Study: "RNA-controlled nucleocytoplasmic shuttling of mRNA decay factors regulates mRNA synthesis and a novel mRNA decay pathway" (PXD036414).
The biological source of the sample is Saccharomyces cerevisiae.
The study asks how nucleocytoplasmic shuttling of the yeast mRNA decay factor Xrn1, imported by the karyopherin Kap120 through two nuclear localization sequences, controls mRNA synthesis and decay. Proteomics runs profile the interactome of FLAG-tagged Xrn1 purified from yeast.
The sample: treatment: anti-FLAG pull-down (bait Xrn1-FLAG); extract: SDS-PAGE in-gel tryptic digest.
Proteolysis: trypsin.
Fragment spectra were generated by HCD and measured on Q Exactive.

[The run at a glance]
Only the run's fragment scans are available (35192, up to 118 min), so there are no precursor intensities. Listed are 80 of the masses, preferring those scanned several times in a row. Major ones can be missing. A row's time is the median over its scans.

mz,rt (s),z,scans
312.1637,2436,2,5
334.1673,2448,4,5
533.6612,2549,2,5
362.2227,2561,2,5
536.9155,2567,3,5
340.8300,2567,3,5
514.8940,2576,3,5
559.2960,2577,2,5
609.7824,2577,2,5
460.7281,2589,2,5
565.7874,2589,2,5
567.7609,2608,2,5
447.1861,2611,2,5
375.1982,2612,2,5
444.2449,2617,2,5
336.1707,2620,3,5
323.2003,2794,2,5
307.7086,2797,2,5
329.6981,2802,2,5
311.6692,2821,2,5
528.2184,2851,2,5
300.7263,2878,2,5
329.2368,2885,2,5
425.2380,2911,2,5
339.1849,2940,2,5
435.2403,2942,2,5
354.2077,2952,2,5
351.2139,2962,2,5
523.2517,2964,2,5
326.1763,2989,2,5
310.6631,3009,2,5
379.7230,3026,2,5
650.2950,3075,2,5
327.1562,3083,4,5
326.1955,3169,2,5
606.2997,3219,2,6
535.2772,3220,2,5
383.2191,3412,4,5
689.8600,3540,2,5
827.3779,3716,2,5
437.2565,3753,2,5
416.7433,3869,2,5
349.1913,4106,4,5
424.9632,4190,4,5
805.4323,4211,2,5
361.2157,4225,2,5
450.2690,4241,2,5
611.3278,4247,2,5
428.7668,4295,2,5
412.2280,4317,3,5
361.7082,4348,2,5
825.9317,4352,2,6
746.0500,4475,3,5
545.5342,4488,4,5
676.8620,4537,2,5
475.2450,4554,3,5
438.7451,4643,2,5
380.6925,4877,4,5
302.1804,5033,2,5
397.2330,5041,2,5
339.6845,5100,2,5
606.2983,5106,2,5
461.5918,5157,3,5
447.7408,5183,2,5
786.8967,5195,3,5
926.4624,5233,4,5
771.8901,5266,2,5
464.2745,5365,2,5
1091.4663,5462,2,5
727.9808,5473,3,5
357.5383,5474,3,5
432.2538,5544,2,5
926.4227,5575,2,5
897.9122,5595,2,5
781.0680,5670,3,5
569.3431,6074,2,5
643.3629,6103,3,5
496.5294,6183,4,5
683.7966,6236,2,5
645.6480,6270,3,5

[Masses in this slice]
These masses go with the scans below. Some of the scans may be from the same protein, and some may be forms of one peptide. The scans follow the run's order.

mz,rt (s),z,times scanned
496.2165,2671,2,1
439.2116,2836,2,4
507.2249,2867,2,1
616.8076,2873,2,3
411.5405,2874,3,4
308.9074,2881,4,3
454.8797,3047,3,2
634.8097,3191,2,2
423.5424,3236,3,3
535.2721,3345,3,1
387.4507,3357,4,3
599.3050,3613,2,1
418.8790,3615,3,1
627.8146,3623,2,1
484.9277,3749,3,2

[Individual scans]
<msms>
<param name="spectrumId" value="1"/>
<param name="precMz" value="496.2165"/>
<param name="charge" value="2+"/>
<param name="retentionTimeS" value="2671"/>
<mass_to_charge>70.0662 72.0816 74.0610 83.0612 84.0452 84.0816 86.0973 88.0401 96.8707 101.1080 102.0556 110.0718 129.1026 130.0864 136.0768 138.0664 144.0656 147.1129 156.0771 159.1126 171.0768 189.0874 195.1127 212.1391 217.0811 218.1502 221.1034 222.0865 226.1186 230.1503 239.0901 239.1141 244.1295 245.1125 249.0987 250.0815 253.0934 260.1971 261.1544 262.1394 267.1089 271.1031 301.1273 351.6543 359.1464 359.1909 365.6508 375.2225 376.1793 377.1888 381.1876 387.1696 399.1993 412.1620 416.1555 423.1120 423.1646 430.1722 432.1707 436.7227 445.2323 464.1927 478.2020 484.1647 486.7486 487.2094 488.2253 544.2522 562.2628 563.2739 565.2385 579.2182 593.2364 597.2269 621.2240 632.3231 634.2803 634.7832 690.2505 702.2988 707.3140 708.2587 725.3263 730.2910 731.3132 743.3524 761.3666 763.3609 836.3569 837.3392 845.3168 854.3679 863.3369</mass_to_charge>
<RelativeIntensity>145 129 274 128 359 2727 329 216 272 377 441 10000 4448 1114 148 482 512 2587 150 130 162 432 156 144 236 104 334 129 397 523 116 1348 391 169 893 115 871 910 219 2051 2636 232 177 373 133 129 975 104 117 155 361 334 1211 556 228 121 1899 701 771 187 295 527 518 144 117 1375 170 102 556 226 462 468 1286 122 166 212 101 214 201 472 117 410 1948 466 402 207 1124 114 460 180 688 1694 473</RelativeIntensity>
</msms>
Peaks accounted for: y1 +K at 147.1129, y2 +D at 262.1394, y3 +H at 399.1993, y4 +Y at 562.2628, y5 +Y at 725.3263, y6 +E at 854.3679, b2 +HE at 267.1089, b3 +Y at 430.1722, b4 +Y at 593.2364, b5 +H at 730.2910, b5++ at 365.6508, b6 +D at 845.3168, b6++ at 423.1646, y1-H2O at 129.1026, y1-NH3 at 130.0864, y2-H2O at 244.1295, y2-NH3 at 245.1125, y3-H2O at 381.1876, y4-H2O at 544.2522, y5-H2O at 707.3140, y6-H2O at 836.3569, y6-NH3 at 837.3392, b2-H2O at 249.0987, b3-H2O at 412.1620, a2 at 239.1141, a4 at 565.2385, a5 at 702.2988, precursor-H2O++ at 487.2094, HD internal at 253.0934, YH internal at 301.1273, YHD internal at 416.1555, YYH internal at 464.1927, YYHD internal at 579.2182, imm E-H2O at 84.0452, imm K-NH3 at 84.0816, imm D at 88.0401, imm K at 101.1080, imm E at 102.0556, imm H at 110.0718, imm Y at 136.0768
First choice: HEYYHDK, 0.99
From: 5'-3' exoribonuclease 1 (XRN1, P22147)

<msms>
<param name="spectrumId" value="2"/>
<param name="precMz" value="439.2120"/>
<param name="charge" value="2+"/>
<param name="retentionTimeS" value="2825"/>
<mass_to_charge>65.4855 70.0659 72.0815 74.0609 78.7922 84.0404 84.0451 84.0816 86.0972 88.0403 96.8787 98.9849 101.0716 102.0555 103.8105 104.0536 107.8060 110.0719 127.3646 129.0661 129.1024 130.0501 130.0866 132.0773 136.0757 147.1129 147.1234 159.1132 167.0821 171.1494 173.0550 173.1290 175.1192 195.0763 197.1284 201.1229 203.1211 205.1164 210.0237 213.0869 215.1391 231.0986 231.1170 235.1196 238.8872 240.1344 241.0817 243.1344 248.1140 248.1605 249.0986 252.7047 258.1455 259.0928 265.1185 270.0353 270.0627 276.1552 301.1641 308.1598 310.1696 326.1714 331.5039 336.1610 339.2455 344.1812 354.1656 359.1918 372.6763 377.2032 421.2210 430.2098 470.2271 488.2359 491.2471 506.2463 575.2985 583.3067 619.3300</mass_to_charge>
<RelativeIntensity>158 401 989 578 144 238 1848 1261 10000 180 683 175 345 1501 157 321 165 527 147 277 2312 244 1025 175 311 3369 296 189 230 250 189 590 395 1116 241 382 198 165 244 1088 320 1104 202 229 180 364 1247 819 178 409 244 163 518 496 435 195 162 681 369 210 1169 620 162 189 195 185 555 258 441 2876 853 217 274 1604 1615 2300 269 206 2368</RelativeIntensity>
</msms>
Peaks accounted for: y1 +K at 147.1129, y2 +E at 276.1552, y3 +T at 377.2032, y4 +E at 506.2463, y5 +L at 619.3300, y5++ at 310.1696, b2 +EE at 259.0928, y1-H2O at 129.1024, y1-NH3 at 130.0866, y2-H2O at 258.1455, y3-H2O at 359.1918, y4-H2O at 488.2359, y5-H2O++ at 301.1641, b2-H2O at 241.0817, b3-H2O at 354.1656, a1 at 102.0555, a2 at 231.0986, a3 at 344.1812, precursor-H2O++ at 430.2098, EL-CO internal at 215.1391, EL internal at 243.1344, imm T at 74.0609, imm E-H2O at 84.0451, imm K-NH3 at 84.0816, imm L/I at 86.0972
First choice: EELETEK, 0.99
From: 5'-3' exoribonuclease 1 (XRN1, P22147)

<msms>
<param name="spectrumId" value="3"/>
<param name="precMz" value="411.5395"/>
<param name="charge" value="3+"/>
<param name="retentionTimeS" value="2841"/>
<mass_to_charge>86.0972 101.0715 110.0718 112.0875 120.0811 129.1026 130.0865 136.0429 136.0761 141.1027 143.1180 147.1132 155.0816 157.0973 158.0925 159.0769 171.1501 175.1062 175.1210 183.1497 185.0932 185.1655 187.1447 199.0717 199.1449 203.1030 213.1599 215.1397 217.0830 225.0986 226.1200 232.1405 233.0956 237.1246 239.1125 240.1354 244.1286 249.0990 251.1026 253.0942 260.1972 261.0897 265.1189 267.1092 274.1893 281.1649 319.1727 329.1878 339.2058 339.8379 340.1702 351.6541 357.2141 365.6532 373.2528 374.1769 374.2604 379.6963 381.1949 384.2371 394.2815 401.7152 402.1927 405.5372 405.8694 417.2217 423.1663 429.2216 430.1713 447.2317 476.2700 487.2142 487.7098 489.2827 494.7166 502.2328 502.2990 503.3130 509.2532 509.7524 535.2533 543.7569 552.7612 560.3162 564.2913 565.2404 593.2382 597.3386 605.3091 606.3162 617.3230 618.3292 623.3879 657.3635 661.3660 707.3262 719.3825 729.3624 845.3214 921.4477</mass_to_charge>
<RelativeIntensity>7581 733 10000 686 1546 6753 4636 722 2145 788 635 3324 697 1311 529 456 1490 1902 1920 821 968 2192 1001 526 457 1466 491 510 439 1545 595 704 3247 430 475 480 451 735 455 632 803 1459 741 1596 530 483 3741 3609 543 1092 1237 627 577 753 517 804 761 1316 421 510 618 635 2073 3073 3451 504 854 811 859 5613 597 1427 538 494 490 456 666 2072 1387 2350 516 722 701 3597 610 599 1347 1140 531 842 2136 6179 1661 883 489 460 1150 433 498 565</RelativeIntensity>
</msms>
Against scan 1, the neutral mass is about 241.18 Da heavier. Recurring here: scan 1's b2, b3, b4, b5++, b6, b6++ and y1. Moved by the same mass: that scan's y2 to 503.3130 (y4 here).
Peaks accounted for: y1 +K at 147.1132, y2 +L at 260.1972, y4 +DK at 503.3130, b2 +HE at 267.1092, b3 +Y at 430.1713, b4 +Y at 593.2382, b5++ +H at 365.6532, b6 +D at 845.3214, b6++ at 423.1663, b7++ +K at 487.2142, b8++ +L at 543.7569, y1-H2O at 129.1026, y1-NH3 at 130.0865, b2-H2O at 249.0990, a2 at 239.1125, a4 at 565.2404, precursor-H2O+++ at 405.5372, precursor-NH3+++ at 405.8694, DKL internal at 357.2141, imm L/I at 86.0972, imm H at 110.0718, imm Y at 136.0761
First choice: HEYYHDKLK, 0.99
From: 5'-3' exoribonuclease 1 (XRN1, P22147)

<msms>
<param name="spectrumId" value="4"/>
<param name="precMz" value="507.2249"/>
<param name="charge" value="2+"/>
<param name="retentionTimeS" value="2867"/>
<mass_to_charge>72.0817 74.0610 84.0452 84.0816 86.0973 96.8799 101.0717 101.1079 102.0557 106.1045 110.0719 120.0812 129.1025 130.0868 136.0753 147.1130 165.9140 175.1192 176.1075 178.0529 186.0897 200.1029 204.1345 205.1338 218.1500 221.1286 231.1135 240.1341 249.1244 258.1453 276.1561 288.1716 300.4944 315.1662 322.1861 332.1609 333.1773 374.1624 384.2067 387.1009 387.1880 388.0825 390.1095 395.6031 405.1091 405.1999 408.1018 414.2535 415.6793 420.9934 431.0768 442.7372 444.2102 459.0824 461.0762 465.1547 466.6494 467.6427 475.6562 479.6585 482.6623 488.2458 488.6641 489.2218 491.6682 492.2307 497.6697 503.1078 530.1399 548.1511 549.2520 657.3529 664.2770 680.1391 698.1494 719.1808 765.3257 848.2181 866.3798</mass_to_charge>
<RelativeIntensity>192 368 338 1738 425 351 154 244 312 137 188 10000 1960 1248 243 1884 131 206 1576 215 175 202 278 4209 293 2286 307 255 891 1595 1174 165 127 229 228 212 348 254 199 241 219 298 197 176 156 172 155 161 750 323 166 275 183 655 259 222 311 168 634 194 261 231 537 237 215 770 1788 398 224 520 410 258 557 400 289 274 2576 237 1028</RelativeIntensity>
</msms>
Peaks accounted for: y1 +K at 147.1130, y2 +E at 276.1561, y3 +E at 405.1999, y4 +S at 492.2307, y5 +D[Carbamidomethyl] at 664.2770, y6 +T at 765.3257, y7 +T at 866.3798, b2 +FT at 249.1244, y1-H2O at 129.1025, y1-NH3 at 130.0868, y2-H2O at 258.1453, y3-H2O at 387.1880, y6-H2O++ at 374.1624, b2-H2O at 231.1135, b3-H2O at 332.1609, a2 at 221.1286, imm T at 74.0610, imm E-H2O at 84.0452, imm K-NH3 at 84.0816, imm K at 101.1079, imm E at 102.0557, imm F at 120.0812
First choice: FTTD[Carbamidomethyl]SEEK, 0.70
From: 5'-3' exoribonuclease 1 (XRN1, P22147), if the peptide is right

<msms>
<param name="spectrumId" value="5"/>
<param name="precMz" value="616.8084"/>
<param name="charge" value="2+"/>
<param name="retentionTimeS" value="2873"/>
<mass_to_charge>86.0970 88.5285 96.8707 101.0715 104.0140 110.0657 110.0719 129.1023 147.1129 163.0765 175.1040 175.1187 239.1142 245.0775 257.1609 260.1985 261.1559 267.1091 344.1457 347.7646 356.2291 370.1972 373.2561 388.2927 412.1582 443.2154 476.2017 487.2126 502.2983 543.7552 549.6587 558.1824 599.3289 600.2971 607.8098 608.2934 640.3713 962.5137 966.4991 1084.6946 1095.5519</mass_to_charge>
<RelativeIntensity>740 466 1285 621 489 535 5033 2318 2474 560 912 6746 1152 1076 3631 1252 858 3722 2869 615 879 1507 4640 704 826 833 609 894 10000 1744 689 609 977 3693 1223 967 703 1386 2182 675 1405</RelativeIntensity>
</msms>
Same neutral mass as scan 3, at another charge. Shared peaks include scan 3's b2, b7++, b8++, y1 and y2.
Peaks accounted for: y1 +K at 147.1129, y2 +L at 260.1985, y3 +K at 388.2927, y7 at 966.4991, y8 +E at 1095.5519, b2 +HE at 267.1091, b7++ at 487.2126, b8++ +L at 543.7552, y1-H2O at 129.1023, b3-H2O at 412.1582, a2 at 239.1142, precursor-NH3++ at 608.2934, imm L/I at 86.0970, imm H at 110.0719
First choice: HEYYHDKLK, 0.99
From: 5'-3' exoribonuclease 1 (XRN1, P22147)

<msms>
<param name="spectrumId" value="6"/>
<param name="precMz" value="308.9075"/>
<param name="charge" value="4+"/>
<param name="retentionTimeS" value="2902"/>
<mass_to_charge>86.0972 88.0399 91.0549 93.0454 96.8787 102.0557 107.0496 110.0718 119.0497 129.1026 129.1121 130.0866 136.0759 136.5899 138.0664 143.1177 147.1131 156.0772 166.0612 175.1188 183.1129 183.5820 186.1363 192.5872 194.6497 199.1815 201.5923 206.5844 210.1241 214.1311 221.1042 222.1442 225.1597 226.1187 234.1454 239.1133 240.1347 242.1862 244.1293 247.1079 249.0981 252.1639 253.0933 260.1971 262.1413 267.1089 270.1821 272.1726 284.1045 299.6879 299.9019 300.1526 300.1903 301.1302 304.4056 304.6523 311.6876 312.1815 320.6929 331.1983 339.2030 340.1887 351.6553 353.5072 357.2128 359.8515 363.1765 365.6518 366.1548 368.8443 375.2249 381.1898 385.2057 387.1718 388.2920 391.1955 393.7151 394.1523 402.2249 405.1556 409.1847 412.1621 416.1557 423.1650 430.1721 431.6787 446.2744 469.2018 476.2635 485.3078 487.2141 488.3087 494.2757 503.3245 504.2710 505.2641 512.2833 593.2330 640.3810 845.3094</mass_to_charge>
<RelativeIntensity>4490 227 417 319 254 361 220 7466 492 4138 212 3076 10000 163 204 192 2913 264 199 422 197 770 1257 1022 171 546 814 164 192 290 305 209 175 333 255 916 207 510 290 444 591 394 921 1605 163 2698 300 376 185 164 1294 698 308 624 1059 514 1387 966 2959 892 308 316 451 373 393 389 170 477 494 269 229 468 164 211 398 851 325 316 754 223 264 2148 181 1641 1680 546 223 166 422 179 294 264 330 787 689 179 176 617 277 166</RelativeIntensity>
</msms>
The same neutral mass as scan 5, at another charge and at about the same time. Recurring here: that scan's b2, b7++, y1, y2 and y3.
Peaks accounted for: y1 +K at 147.1131, y2 +L at 260.1971, y3 +K at 388.2920, y3++ at 194.6497, y4 +D at 503.3245, y4++ at 252.1639, y5 +H at 640.3810, y5++ at 320.6929, y5+++ at 214.1311, y6++ +Y at 402.2249, b2 +HE at 267.1089, b3 +Y at 430.1721, b4 +Y at 593.2330, b5++ +H at 365.6518, b6++ +D at 423.1650, b7++ +K at 487.2141, y1-H2O at 129.1026, y1-NH3 at 130.0866, y2-H2O at 242.1862, y3-NH3++ at 186.1363, y4-H2O at 485.3078, y5-H2O++ at 311.6876, y5-NH3++ at 312.1815, y6-NH3++ at 393.7151, b2-H2O at 249.0981, b3-H2O at 412.1621, b3-H2O++ at 206.5844, a2 at 239.1133, precursor-H2O++++ at 304.4056, precursor-NH3++++ at 304.6523, DK internal at 244.1293, HD internal at 253.0933, YH internal at 301.1302, DKL internal at 357.2128, HDK internal at 381.1898, YHD internal at 416.1557, HDKL internal at 494.2757, imm L/I at 86.0972, imm D at 88.0399, imm E at 102.0557, imm H at 110.0718, imm Y at 136.0759
First choice: HEYYHDKLK, 0.99
From: 5'-3' exoribonuclease 1 (XRN1, P22147)

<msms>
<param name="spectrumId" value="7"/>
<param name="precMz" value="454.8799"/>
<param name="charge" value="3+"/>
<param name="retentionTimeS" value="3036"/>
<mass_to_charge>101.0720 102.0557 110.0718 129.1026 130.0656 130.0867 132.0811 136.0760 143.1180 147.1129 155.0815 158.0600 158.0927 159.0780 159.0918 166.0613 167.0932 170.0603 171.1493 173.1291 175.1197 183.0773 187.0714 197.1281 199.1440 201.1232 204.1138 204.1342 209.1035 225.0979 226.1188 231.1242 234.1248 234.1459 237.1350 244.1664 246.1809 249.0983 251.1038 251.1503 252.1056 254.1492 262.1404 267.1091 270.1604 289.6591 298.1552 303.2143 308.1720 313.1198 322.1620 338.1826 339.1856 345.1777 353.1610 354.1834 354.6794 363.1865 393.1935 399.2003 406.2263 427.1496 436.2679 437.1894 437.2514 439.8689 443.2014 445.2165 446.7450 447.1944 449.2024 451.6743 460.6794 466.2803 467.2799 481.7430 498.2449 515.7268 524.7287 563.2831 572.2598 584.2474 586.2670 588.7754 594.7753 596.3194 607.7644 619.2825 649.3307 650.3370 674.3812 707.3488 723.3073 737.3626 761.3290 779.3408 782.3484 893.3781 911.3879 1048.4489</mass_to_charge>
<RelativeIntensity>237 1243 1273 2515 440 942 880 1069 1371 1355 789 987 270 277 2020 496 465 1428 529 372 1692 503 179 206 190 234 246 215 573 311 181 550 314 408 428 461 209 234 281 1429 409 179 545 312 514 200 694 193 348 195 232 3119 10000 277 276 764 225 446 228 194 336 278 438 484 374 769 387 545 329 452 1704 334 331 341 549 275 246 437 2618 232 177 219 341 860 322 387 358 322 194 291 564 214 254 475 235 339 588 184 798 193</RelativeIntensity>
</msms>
Peaks accounted for: y1 +K at 147.1129, y2 +D at 262.1404, y4 +YH[Carbamidomethyl] at 619.2825, y5 +Y at 782.3484, y6 +E at 911.3879, y7 +H at 1048.4489, y7++ at 524.7287, y8++ +K at 588.7754, b2++ +WK at 158.0927, y1-H2O at 129.1026, y1-NH3 at 130.0867, y6-H2O at 893.3781, y6-H2O++ at 447.1944, y7-H2O++ at 515.7268, b2-NH3 at 298.1552, precursor-NH3+++ at 449.2024, imm E at 102.0557, imm H at 110.0718, imm Y at 136.0760, imm W at 159.0918
First choice: WKHEYYH[Carbamidomethyl]DK, 0.60
From: 5'-3' exoribonuclease 1 (XRN1, P22147), if the peptide is right

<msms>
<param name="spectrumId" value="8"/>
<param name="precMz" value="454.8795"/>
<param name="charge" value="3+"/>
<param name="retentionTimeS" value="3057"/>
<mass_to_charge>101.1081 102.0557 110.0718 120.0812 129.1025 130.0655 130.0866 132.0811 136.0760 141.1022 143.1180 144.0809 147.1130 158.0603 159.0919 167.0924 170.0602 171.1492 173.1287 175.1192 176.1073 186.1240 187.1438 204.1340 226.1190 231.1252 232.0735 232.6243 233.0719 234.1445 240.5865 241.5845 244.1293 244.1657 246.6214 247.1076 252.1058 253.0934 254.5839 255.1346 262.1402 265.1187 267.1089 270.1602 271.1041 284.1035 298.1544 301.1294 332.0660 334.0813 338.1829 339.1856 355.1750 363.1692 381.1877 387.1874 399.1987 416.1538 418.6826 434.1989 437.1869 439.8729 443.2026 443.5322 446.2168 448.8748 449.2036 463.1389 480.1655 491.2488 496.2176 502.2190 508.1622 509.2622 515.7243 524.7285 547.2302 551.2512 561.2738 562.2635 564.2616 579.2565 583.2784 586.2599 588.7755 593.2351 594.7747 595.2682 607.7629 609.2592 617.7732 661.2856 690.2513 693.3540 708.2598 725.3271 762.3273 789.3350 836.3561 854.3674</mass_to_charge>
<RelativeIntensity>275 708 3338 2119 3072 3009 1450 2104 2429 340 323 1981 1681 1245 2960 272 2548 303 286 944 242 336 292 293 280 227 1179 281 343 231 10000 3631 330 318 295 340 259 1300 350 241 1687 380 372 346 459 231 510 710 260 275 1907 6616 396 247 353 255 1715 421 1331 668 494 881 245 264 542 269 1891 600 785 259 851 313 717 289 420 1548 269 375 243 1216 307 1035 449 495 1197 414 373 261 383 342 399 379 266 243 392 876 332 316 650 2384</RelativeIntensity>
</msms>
Peaks accounted for: y1 +K at 147.1130, y2 +D at 262.1402, y3 +H at 399.1987, y4 +Y at 562.2635, y5 +Y at 725.3271, y5++ at 363.1692, y6 +E at 854.3674, y7++ +H[Carbamidomethyl] at 524.7285, y8++ +K at 588.7755, b3 +WKH[Carbamidomethyl] at 509.2622, b3++ at 255.1346, b7++ at 551.2512, y1-H2O at 129.1025, y1-NH3 at 130.0866, y2-H2O at 244.1293, y3-H2O at 381.1877, y6-H2O at 836.3561, y6-H2O++ at 418.6826, y7-H2O++ at 515.7243, b2-NH3 at 298.1544, b3-H2O at 491.2488, b3-NH3++ at 246.6214, precursor-H2O+++ at 448.8748, precursor-NH3+++ at 449.2036, YHD internal at 416.1538, EYYH internal at 593.2351, imm K at 101.1081, imm E at 102.0557, imm H at 110.0718, imm Y at 136.0760, imm W at 159.0919
First choice: WKH[Carbamidomethyl]EYYHDK, 0.45; or WK[Carbamidomethyl]HEYYHDK, 0.30
From: 5'-3' exoribonuclease 1 (XRN1, P22147), if the peptide is right

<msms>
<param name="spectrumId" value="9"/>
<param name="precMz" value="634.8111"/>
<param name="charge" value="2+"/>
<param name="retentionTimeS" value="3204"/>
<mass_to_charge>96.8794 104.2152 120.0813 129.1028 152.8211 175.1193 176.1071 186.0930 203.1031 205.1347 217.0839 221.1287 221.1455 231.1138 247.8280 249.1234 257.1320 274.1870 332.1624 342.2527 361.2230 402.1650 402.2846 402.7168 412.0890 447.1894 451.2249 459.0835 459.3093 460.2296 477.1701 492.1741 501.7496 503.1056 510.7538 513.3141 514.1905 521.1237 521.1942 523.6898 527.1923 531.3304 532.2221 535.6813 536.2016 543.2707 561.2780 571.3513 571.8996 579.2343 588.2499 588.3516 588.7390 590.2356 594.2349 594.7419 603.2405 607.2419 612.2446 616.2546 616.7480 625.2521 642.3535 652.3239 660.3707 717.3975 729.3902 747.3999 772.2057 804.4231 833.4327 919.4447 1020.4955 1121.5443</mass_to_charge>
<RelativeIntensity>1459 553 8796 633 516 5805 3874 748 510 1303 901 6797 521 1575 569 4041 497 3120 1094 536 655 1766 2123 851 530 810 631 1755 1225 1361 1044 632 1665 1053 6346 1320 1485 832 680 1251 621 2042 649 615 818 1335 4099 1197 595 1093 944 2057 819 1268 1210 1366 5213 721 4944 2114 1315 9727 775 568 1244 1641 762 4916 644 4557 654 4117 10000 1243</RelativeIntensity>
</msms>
Peaks accounted for: y1 +R at 175.1193, y2 +V at 274.1870, y3 +K at 402.2846, y4 +E at 531.3304, y5 +E[Carbamidomethyl] at 717.3975, y6 +S at 804.4231, y6++ at 402.7168, y7 +D at 919.4447, y7++ at 460.2296, y8 +T at 1020.4955, y8++ at 510.7538, y9 +T at 1121.5443, y9++ at 561.2780, b2 +FT at 249.1234, y4-H2O at 513.3141, y7-H2O++ at 451.2249, y8-H2O++ at 501.7496, b2-H2O at 231.1138, b3-H2O at 332.1624, b4-H2O at 447.1894, a2 at 221.1287, TT internal at 203.1031, TD internal at 217.0839, imm F at 120.0813
First choice: FTTDSE[Carbamidomethyl]EKVR, 0.25; or FTTD[Carbamidomethyl]SEEKVR, 0.20; or FTTDSEEK[Carbamidomethyl]VR, 0.15; or FTTDSEE[Carbamidomethyl]KVR, 0.10
From: 5'-3' exoribonuclease 1 (XRN1, P22147), if the peptide is right

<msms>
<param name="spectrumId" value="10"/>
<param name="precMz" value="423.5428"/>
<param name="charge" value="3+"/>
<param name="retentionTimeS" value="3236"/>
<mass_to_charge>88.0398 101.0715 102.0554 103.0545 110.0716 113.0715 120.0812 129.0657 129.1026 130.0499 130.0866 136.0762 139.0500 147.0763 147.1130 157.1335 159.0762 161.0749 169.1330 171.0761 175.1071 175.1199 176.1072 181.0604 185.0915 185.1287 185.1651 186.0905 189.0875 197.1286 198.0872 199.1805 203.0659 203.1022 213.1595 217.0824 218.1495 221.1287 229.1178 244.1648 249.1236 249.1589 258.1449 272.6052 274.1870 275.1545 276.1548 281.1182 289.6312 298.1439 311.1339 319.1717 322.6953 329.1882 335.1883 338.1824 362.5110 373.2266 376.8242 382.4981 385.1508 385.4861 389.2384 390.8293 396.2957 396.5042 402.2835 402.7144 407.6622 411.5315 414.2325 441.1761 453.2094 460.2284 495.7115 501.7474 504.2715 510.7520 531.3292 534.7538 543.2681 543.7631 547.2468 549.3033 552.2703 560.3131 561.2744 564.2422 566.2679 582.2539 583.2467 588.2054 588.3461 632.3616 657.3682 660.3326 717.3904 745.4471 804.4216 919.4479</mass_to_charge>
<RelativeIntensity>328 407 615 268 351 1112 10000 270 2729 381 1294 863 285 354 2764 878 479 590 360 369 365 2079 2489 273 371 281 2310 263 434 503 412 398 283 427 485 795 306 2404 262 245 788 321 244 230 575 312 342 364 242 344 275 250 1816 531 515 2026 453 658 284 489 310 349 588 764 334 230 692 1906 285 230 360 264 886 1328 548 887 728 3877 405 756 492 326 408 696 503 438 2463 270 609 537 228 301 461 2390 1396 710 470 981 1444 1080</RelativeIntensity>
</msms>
Peaks accounted for: y1 +R at 175.1199, y2 +V at 274.1870, y3 +K at 402.2835, y4 +E[Carbamidomethyl] at 588.3461, y5 +E at 717.3904, y6 +S at 804.4216, y6++ at 402.7144, y7 +D at 919.4479, y7++ at 460.2284, y8++ +T at 510.7520, y9++ +T at 561.2744, b2 +FT at 249.1236, y8-H2O++ at 501.7474, y9-H2O++ at 552.2703, a2 at 221.1287, E[Carbamidomethyl]KV internal at 414.2325, imm D at 88.0398, imm E at 102.0554, imm F at 120.0812
First choice: FTTDSEE[Carbamidomethyl]KVR, 0.45; or FTTDSE[Carbamidomethyl]EKVR, 0.25
From: 5'-3' exoribonuclease 1 (XRN1, P22147), if the peptide is right

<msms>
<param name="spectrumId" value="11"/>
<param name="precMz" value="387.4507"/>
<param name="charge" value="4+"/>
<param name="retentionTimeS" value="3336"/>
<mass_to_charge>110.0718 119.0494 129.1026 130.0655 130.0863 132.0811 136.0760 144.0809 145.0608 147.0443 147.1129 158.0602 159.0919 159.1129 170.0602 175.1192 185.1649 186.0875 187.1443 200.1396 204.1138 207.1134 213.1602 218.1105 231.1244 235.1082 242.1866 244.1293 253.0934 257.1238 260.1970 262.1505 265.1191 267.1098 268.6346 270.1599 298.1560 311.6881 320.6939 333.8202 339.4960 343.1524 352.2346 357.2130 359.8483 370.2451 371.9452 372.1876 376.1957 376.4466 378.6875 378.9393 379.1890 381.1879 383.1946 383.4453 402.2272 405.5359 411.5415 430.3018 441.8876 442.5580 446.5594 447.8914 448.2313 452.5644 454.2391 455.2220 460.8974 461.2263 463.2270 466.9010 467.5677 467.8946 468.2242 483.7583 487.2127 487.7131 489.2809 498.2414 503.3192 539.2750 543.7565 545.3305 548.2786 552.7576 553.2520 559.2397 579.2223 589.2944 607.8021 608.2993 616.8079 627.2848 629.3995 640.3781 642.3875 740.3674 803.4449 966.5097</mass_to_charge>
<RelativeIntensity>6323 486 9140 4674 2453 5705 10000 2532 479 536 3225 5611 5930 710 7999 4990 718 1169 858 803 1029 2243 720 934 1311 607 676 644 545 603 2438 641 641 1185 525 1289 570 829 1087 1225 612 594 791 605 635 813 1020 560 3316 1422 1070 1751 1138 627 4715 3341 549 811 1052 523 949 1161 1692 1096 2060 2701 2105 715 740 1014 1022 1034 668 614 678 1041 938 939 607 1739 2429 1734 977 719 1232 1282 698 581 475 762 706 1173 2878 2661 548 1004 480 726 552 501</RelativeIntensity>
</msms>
Compared with scan 5, the neutral mass is about 314.17 Da heavier. Recurring here: that scan's y1, y2 and y7.
Peaks accounted for: y1 +K at 147.1129, y2 +L at 260.1970, y4 +DK at 503.3192, y5 +H at 640.3781, y5++ at 320.6939, y6 +Y at 803.4449, y6++ at 402.2272, y7 +Y at 966.5097, y7++ at 483.7583, y8++ +E at 548.2786, y9++ +H at 616.8079, y9+++ at 411.5415, y10+++ +K at 454.2391, b10+++ at 467.5677, y1-H2O at 129.1026, y1-NH3 at 130.0863, y2-H2O at 242.1866, y5-H2O++ at 311.6881, y8-H2O++ at 539.2750, y9-H2O++ at 607.8021, y9-NH3++ at 608.2993, b2-NH3 at 298.1560, b3-NH3++ at 218.1105, precursor-NH3++++ at 383.1946, DKL internal at 357.2130, HDK internal at 381.1879, YYHD internal at 579.2223, imm H at 110.0718, imm Y at 136.0760, imm W at 159.0919, precursor-NH3++++ 13C at 383.4453
First choice: WKHEYYHDKLK, 0.99
From: 5'-3' exoribonuclease 1 (XRN1, P22147)

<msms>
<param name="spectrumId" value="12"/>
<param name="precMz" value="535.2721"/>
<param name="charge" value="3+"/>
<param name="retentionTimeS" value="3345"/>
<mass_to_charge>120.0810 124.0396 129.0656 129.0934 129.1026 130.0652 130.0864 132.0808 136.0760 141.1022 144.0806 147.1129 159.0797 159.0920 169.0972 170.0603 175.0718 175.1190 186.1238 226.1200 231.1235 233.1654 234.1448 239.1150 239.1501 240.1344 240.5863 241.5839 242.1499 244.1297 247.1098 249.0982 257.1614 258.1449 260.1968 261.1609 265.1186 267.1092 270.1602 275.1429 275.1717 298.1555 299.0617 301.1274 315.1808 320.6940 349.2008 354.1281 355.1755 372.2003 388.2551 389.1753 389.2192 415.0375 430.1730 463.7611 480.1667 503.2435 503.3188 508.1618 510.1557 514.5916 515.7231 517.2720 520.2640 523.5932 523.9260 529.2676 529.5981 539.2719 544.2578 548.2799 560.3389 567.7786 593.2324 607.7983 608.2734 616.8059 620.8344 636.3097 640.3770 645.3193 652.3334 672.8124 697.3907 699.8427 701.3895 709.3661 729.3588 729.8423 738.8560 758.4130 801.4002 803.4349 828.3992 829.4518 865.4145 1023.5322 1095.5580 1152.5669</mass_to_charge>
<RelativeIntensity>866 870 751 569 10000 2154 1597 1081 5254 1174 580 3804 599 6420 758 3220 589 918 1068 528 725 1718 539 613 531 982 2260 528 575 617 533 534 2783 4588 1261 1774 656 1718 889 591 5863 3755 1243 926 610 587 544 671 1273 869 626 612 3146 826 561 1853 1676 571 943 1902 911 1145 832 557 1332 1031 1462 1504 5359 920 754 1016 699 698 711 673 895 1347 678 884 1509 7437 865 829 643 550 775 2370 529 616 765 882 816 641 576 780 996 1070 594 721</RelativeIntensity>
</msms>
Peaks accounted for: y1 +K at 147.1129, y2 +L at 260.1968, y4 +DK at 503.3188, y5 +H at 640.3770, y5++ at 320.6940, y6 +Y at 803.4349, y8 +EY at 1095.5580, y8++ at 548.2799, y9++ +H[Carbamidomethyl] at 645.3193, y10++ +K at 709.3661, b2 +WK at 315.1808, b9++ at 672.8124, b10++ +L at 729.3588, y1-H2O at 129.1026, y1-NH3 at 130.0864, y8-H2O++ at 539.2719, y9-H2O++ at 636.3097, b2-NH3 at 298.1555, precursor-H2O+++ at 529.2676, precursor-NH3+++ at 529.5981, EYYH internal at 593.2324, imm Y at 136.0760, imm W at 159.0920
First choice: WKH[Carbamidomethyl]EYYHDKLK, 0.40; or WK[Carbamidomethyl]HEYYHDKLK, 0.20; or WKHE[Carbamidomethyl]YYHDKLK, 0.10
From: 5'-3' exoribonuclease 1 (XRN1, P22147), if the peptide is right

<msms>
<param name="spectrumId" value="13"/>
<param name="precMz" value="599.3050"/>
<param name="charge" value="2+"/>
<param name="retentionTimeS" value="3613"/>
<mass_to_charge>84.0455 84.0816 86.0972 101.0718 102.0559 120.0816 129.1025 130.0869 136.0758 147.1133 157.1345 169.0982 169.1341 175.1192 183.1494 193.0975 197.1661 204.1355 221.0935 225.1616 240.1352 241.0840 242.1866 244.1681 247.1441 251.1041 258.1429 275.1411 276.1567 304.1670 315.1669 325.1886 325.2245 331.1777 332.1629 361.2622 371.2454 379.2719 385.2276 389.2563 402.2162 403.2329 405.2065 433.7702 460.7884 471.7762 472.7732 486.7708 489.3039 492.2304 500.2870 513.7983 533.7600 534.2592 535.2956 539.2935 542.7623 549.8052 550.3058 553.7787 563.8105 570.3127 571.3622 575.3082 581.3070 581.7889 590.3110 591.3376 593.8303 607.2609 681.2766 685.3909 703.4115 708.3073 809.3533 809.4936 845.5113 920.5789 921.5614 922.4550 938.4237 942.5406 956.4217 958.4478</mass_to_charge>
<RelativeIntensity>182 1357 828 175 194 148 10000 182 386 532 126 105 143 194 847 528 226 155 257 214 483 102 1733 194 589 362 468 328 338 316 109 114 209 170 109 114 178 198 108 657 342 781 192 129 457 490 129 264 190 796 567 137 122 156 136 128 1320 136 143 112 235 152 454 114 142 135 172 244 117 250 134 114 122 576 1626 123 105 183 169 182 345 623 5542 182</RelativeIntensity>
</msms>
Peaks accounted for: y1 +K at 147.1133, y2 +E at 276.1567, y4 +SE at 492.2304, y5 +D at 607.2609, y6 +T at 708.3073, y7 +T at 809.3533, y8 +F at 956.4217, y9++ +K at 542.7623, b2 +LK at 242.1866, b3 +F at 389.2563, b8 at 922.4550, y1-H2O at 129.1025, y1-NH3 at 130.0869, y2-H2O at 258.1429, y8-H2O at 938.4237, y9-H2O++ at 533.7600, b2-NH3 at 225.1616, b3-H2O at 371.2454, a3 at 361.2622, imm E-H2O at 84.0455, imm K-NH3 at 84.0816, imm L/I at 86.0972, imm E at 102.0559, imm F at 120.0816, y9-H2O++ 13C at 534.2592
First choice: LKFTTDSEEK, 0.99
From: 5'-3' exoribonuclease 1 (XRN1, P22147)

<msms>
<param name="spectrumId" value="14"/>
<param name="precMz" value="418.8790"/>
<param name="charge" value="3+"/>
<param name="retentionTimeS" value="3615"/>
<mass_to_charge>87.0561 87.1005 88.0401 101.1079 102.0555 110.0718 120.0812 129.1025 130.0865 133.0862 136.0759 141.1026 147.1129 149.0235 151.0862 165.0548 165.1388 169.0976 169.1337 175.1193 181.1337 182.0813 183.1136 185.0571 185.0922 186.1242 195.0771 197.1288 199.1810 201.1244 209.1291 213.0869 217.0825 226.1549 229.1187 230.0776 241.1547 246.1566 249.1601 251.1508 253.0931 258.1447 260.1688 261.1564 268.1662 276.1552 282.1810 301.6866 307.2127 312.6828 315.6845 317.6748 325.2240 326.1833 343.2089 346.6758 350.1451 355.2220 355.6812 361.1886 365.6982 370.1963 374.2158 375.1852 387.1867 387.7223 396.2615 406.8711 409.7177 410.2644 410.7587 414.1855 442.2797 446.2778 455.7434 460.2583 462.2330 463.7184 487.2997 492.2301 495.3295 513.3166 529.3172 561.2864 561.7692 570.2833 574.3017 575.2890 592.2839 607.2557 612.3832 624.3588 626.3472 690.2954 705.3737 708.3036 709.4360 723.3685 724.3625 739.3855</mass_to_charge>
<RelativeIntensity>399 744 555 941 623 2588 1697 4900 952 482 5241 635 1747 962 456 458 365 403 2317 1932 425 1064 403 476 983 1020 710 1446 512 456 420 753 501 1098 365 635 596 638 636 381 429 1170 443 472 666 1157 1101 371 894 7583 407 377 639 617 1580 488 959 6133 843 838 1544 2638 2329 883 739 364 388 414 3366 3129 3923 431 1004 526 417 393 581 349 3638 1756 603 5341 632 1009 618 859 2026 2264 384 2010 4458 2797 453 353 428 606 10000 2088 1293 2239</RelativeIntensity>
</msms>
Peaks accounted for: y1 +K at 147.1129, y2 +E at 276.1552, y4 +SE at 492.2301, y5 +D at 607.2557, y6 +T at 708.3036, b3 +LK[Carbamidomethyl]F at 446.2778, y1-H2O at 129.1025, y1-NH3 at 130.0865, y2-H2O at 258.1447, y3-H2O at 387.1867, y6-H2O at 690.2954, b2-NH3 at 282.1810, b2-H2O++ at 141.1026, b4-H2O at 529.3172, b5-H2O++ at 315.6845, imm D at 88.0401, imm K at 101.1079, imm E at 102.0555, imm F at 120.0812
First choice: LK[Carbamidomethyl]FTTDSEEK, 0.25; or [Carbamidomethyl]-LKFTTDSEEK, 0.15
From: 5'-3' exoribonuclease 1 (XRN1, P22147), if the peptide is right

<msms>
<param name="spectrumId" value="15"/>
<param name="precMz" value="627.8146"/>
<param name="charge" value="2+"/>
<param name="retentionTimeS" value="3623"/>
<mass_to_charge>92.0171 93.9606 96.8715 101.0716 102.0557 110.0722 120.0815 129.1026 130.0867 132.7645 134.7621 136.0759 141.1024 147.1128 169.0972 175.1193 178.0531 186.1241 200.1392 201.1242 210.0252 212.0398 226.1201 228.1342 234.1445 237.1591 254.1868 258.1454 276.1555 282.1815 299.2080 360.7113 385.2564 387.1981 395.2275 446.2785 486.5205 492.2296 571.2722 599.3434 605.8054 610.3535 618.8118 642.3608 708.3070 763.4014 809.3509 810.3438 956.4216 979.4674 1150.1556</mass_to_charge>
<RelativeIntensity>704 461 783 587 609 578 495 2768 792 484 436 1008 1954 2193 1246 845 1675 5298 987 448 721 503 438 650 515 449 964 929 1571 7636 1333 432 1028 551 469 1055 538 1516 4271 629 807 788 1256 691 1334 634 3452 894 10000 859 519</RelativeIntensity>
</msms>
Against scan 13, the neutral mass is about 57.02 Da heavier. The peaks in common include that scan's y1, y2, y4, y6, y7 and y8. Shifted by that mass, divided by the ion's charge: that scan's b2 to 299.2080, b3 to 446.2785, b8 to 979.4674, y9++ to 571.2722.
Peaks accounted for: y1 +K at 147.1128, y2 +E at 276.1555, y4 +SE at 492.2296, y6 +TD at 708.3070, y7 +T at 809.3509, y8 +F at 956.4216, y9++ +K[Carbamidomethyl] at 571.2722, b2 +LK[Carbamidomethyl] at 299.2080, b3 +F at 446.2785, b6 +TTD at 763.4014, b8 +SE at 979.4674, y1-H2O at 129.1026, y1-NH3 at 130.0867, y2-H2O at 258.1454, b2-NH3 at 282.1815, precursor-H2O++ at 618.8118, imm E at 102.0557, imm F at 120.0815
First choice: LK[Carbamidomethyl]FTTDSEEK, 0.75
From: 5'-3' exoribonuclease 1 (XRN1, P22147), if the peptide is right

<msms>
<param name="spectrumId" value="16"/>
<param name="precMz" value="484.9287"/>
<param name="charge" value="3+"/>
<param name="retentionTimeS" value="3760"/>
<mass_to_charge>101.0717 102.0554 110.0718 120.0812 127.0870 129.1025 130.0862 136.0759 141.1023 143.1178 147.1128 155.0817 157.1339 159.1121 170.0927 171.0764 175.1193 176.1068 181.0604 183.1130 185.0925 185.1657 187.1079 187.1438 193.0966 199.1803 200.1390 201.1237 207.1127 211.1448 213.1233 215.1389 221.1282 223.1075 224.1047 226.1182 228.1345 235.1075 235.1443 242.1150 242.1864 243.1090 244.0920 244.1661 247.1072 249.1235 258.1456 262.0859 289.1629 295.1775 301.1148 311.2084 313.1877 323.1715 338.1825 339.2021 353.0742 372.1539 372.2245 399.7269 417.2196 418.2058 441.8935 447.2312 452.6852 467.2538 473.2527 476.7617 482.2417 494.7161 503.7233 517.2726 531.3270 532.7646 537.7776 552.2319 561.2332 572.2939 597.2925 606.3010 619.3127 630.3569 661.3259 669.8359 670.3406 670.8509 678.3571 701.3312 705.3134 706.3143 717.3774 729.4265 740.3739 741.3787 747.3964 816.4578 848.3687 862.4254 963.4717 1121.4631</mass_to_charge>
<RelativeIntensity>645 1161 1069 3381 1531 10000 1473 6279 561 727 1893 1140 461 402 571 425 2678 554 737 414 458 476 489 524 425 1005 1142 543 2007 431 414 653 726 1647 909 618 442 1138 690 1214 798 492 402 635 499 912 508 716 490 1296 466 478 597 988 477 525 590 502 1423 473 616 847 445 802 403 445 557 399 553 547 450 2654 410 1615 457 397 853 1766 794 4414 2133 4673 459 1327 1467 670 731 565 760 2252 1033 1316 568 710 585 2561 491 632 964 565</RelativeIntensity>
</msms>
Relative to scan 13, this peptide measures about 255.17 Da heavier. Shared peaks include scan 13's b2. Moved by the same mass, divided by the ion's charge: that scan's y2 to 531.3270 (y4 here), y4 to 747.3964 (y6 here), y5 to 862.4254 (y7 here), y6 to 963.4717 (y8 here), y9++ to 670.3406 (y11++ here).
Peaks accounted for: y1 +R at 175.1193, y4 +EKV at 531.3270, y6 +SE at 747.3964, y7 +D at 862.4254, y8 +T at 963.4717, y8++ at 482.2417, y9++ +T at 532.7646, y10++ +F at 606.3010, y11++ +K at 670.3406, y11+++ at 447.2312, b2 +LK at 242.1864, y10-H2O++ at 597.2925, b3-NH3 at 372.2245, imm E at 102.0554, imm F at 120.0812
First choice: LKFTTDSEEKVR, 0.99
From: 5'-3' exoribonuclease 1 (XRN1, P22147)
Further peaks fit a co-eluting peptide: GPSVIVNER (2+), giving b2 at 155.0817, b3 at 242.1150, y3 at 418.2058, y4 at 517.2726, y5 at 630.3569, y6 at 729.4265, y7 at 816.4578

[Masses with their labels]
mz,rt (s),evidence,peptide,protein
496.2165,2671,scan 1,HEYYHDK,XRN1
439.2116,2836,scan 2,EELETEK,XRN1
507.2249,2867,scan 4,FTTD[Carbamidomethyl]SEEK (uncertain),"XRN1, if the peptide is right"
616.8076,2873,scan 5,HEYYHDKLK,XRN1
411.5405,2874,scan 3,HEYYHDKLK,XRN1
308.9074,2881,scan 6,HEYYHDKLK,XRN1
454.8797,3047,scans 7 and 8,WKHEYYH[Carbamidomethyl]DK (uncertain),"XRN1, if the peptide is right"
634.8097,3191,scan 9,FTTDSE[Carbamidomethyl]EKVR (only a guess),"XRN1, if the peptide is right"
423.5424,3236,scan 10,FTTDSEE[Carbamidomethyl]KVR (only a guess),"XRN1, if the peptide is right"
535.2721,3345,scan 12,WKH[Carbamidomethyl]EYYHDKLK (only a guess),"XRN1, if the peptide is right"
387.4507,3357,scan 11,WKHEYYHDKLK,XRN1
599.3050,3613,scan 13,LKFTTDSEEK,XRN1
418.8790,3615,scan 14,LK[Carbamidomethyl]FTTDSEEK (only a guess),"XRN1, if the peptide is right"
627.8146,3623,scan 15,LK[Carbamidomethyl]FTTDSEEK (uncertain),"XRN1, if the peptide is right"
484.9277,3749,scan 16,LKFTTDSEEKVR,XRN1

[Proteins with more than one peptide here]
- Scans 1, 2, 3, 5, 6, 11, 13 and 16: 6 peptides of 5'-3' exoribonuclease 1 (XRN1, P22147). These scans cover residues 495-501 and 511-531 of its 1528 residues. Scans 4, 7, 8, 9, 10, 12, 14 and 15 may belong here too.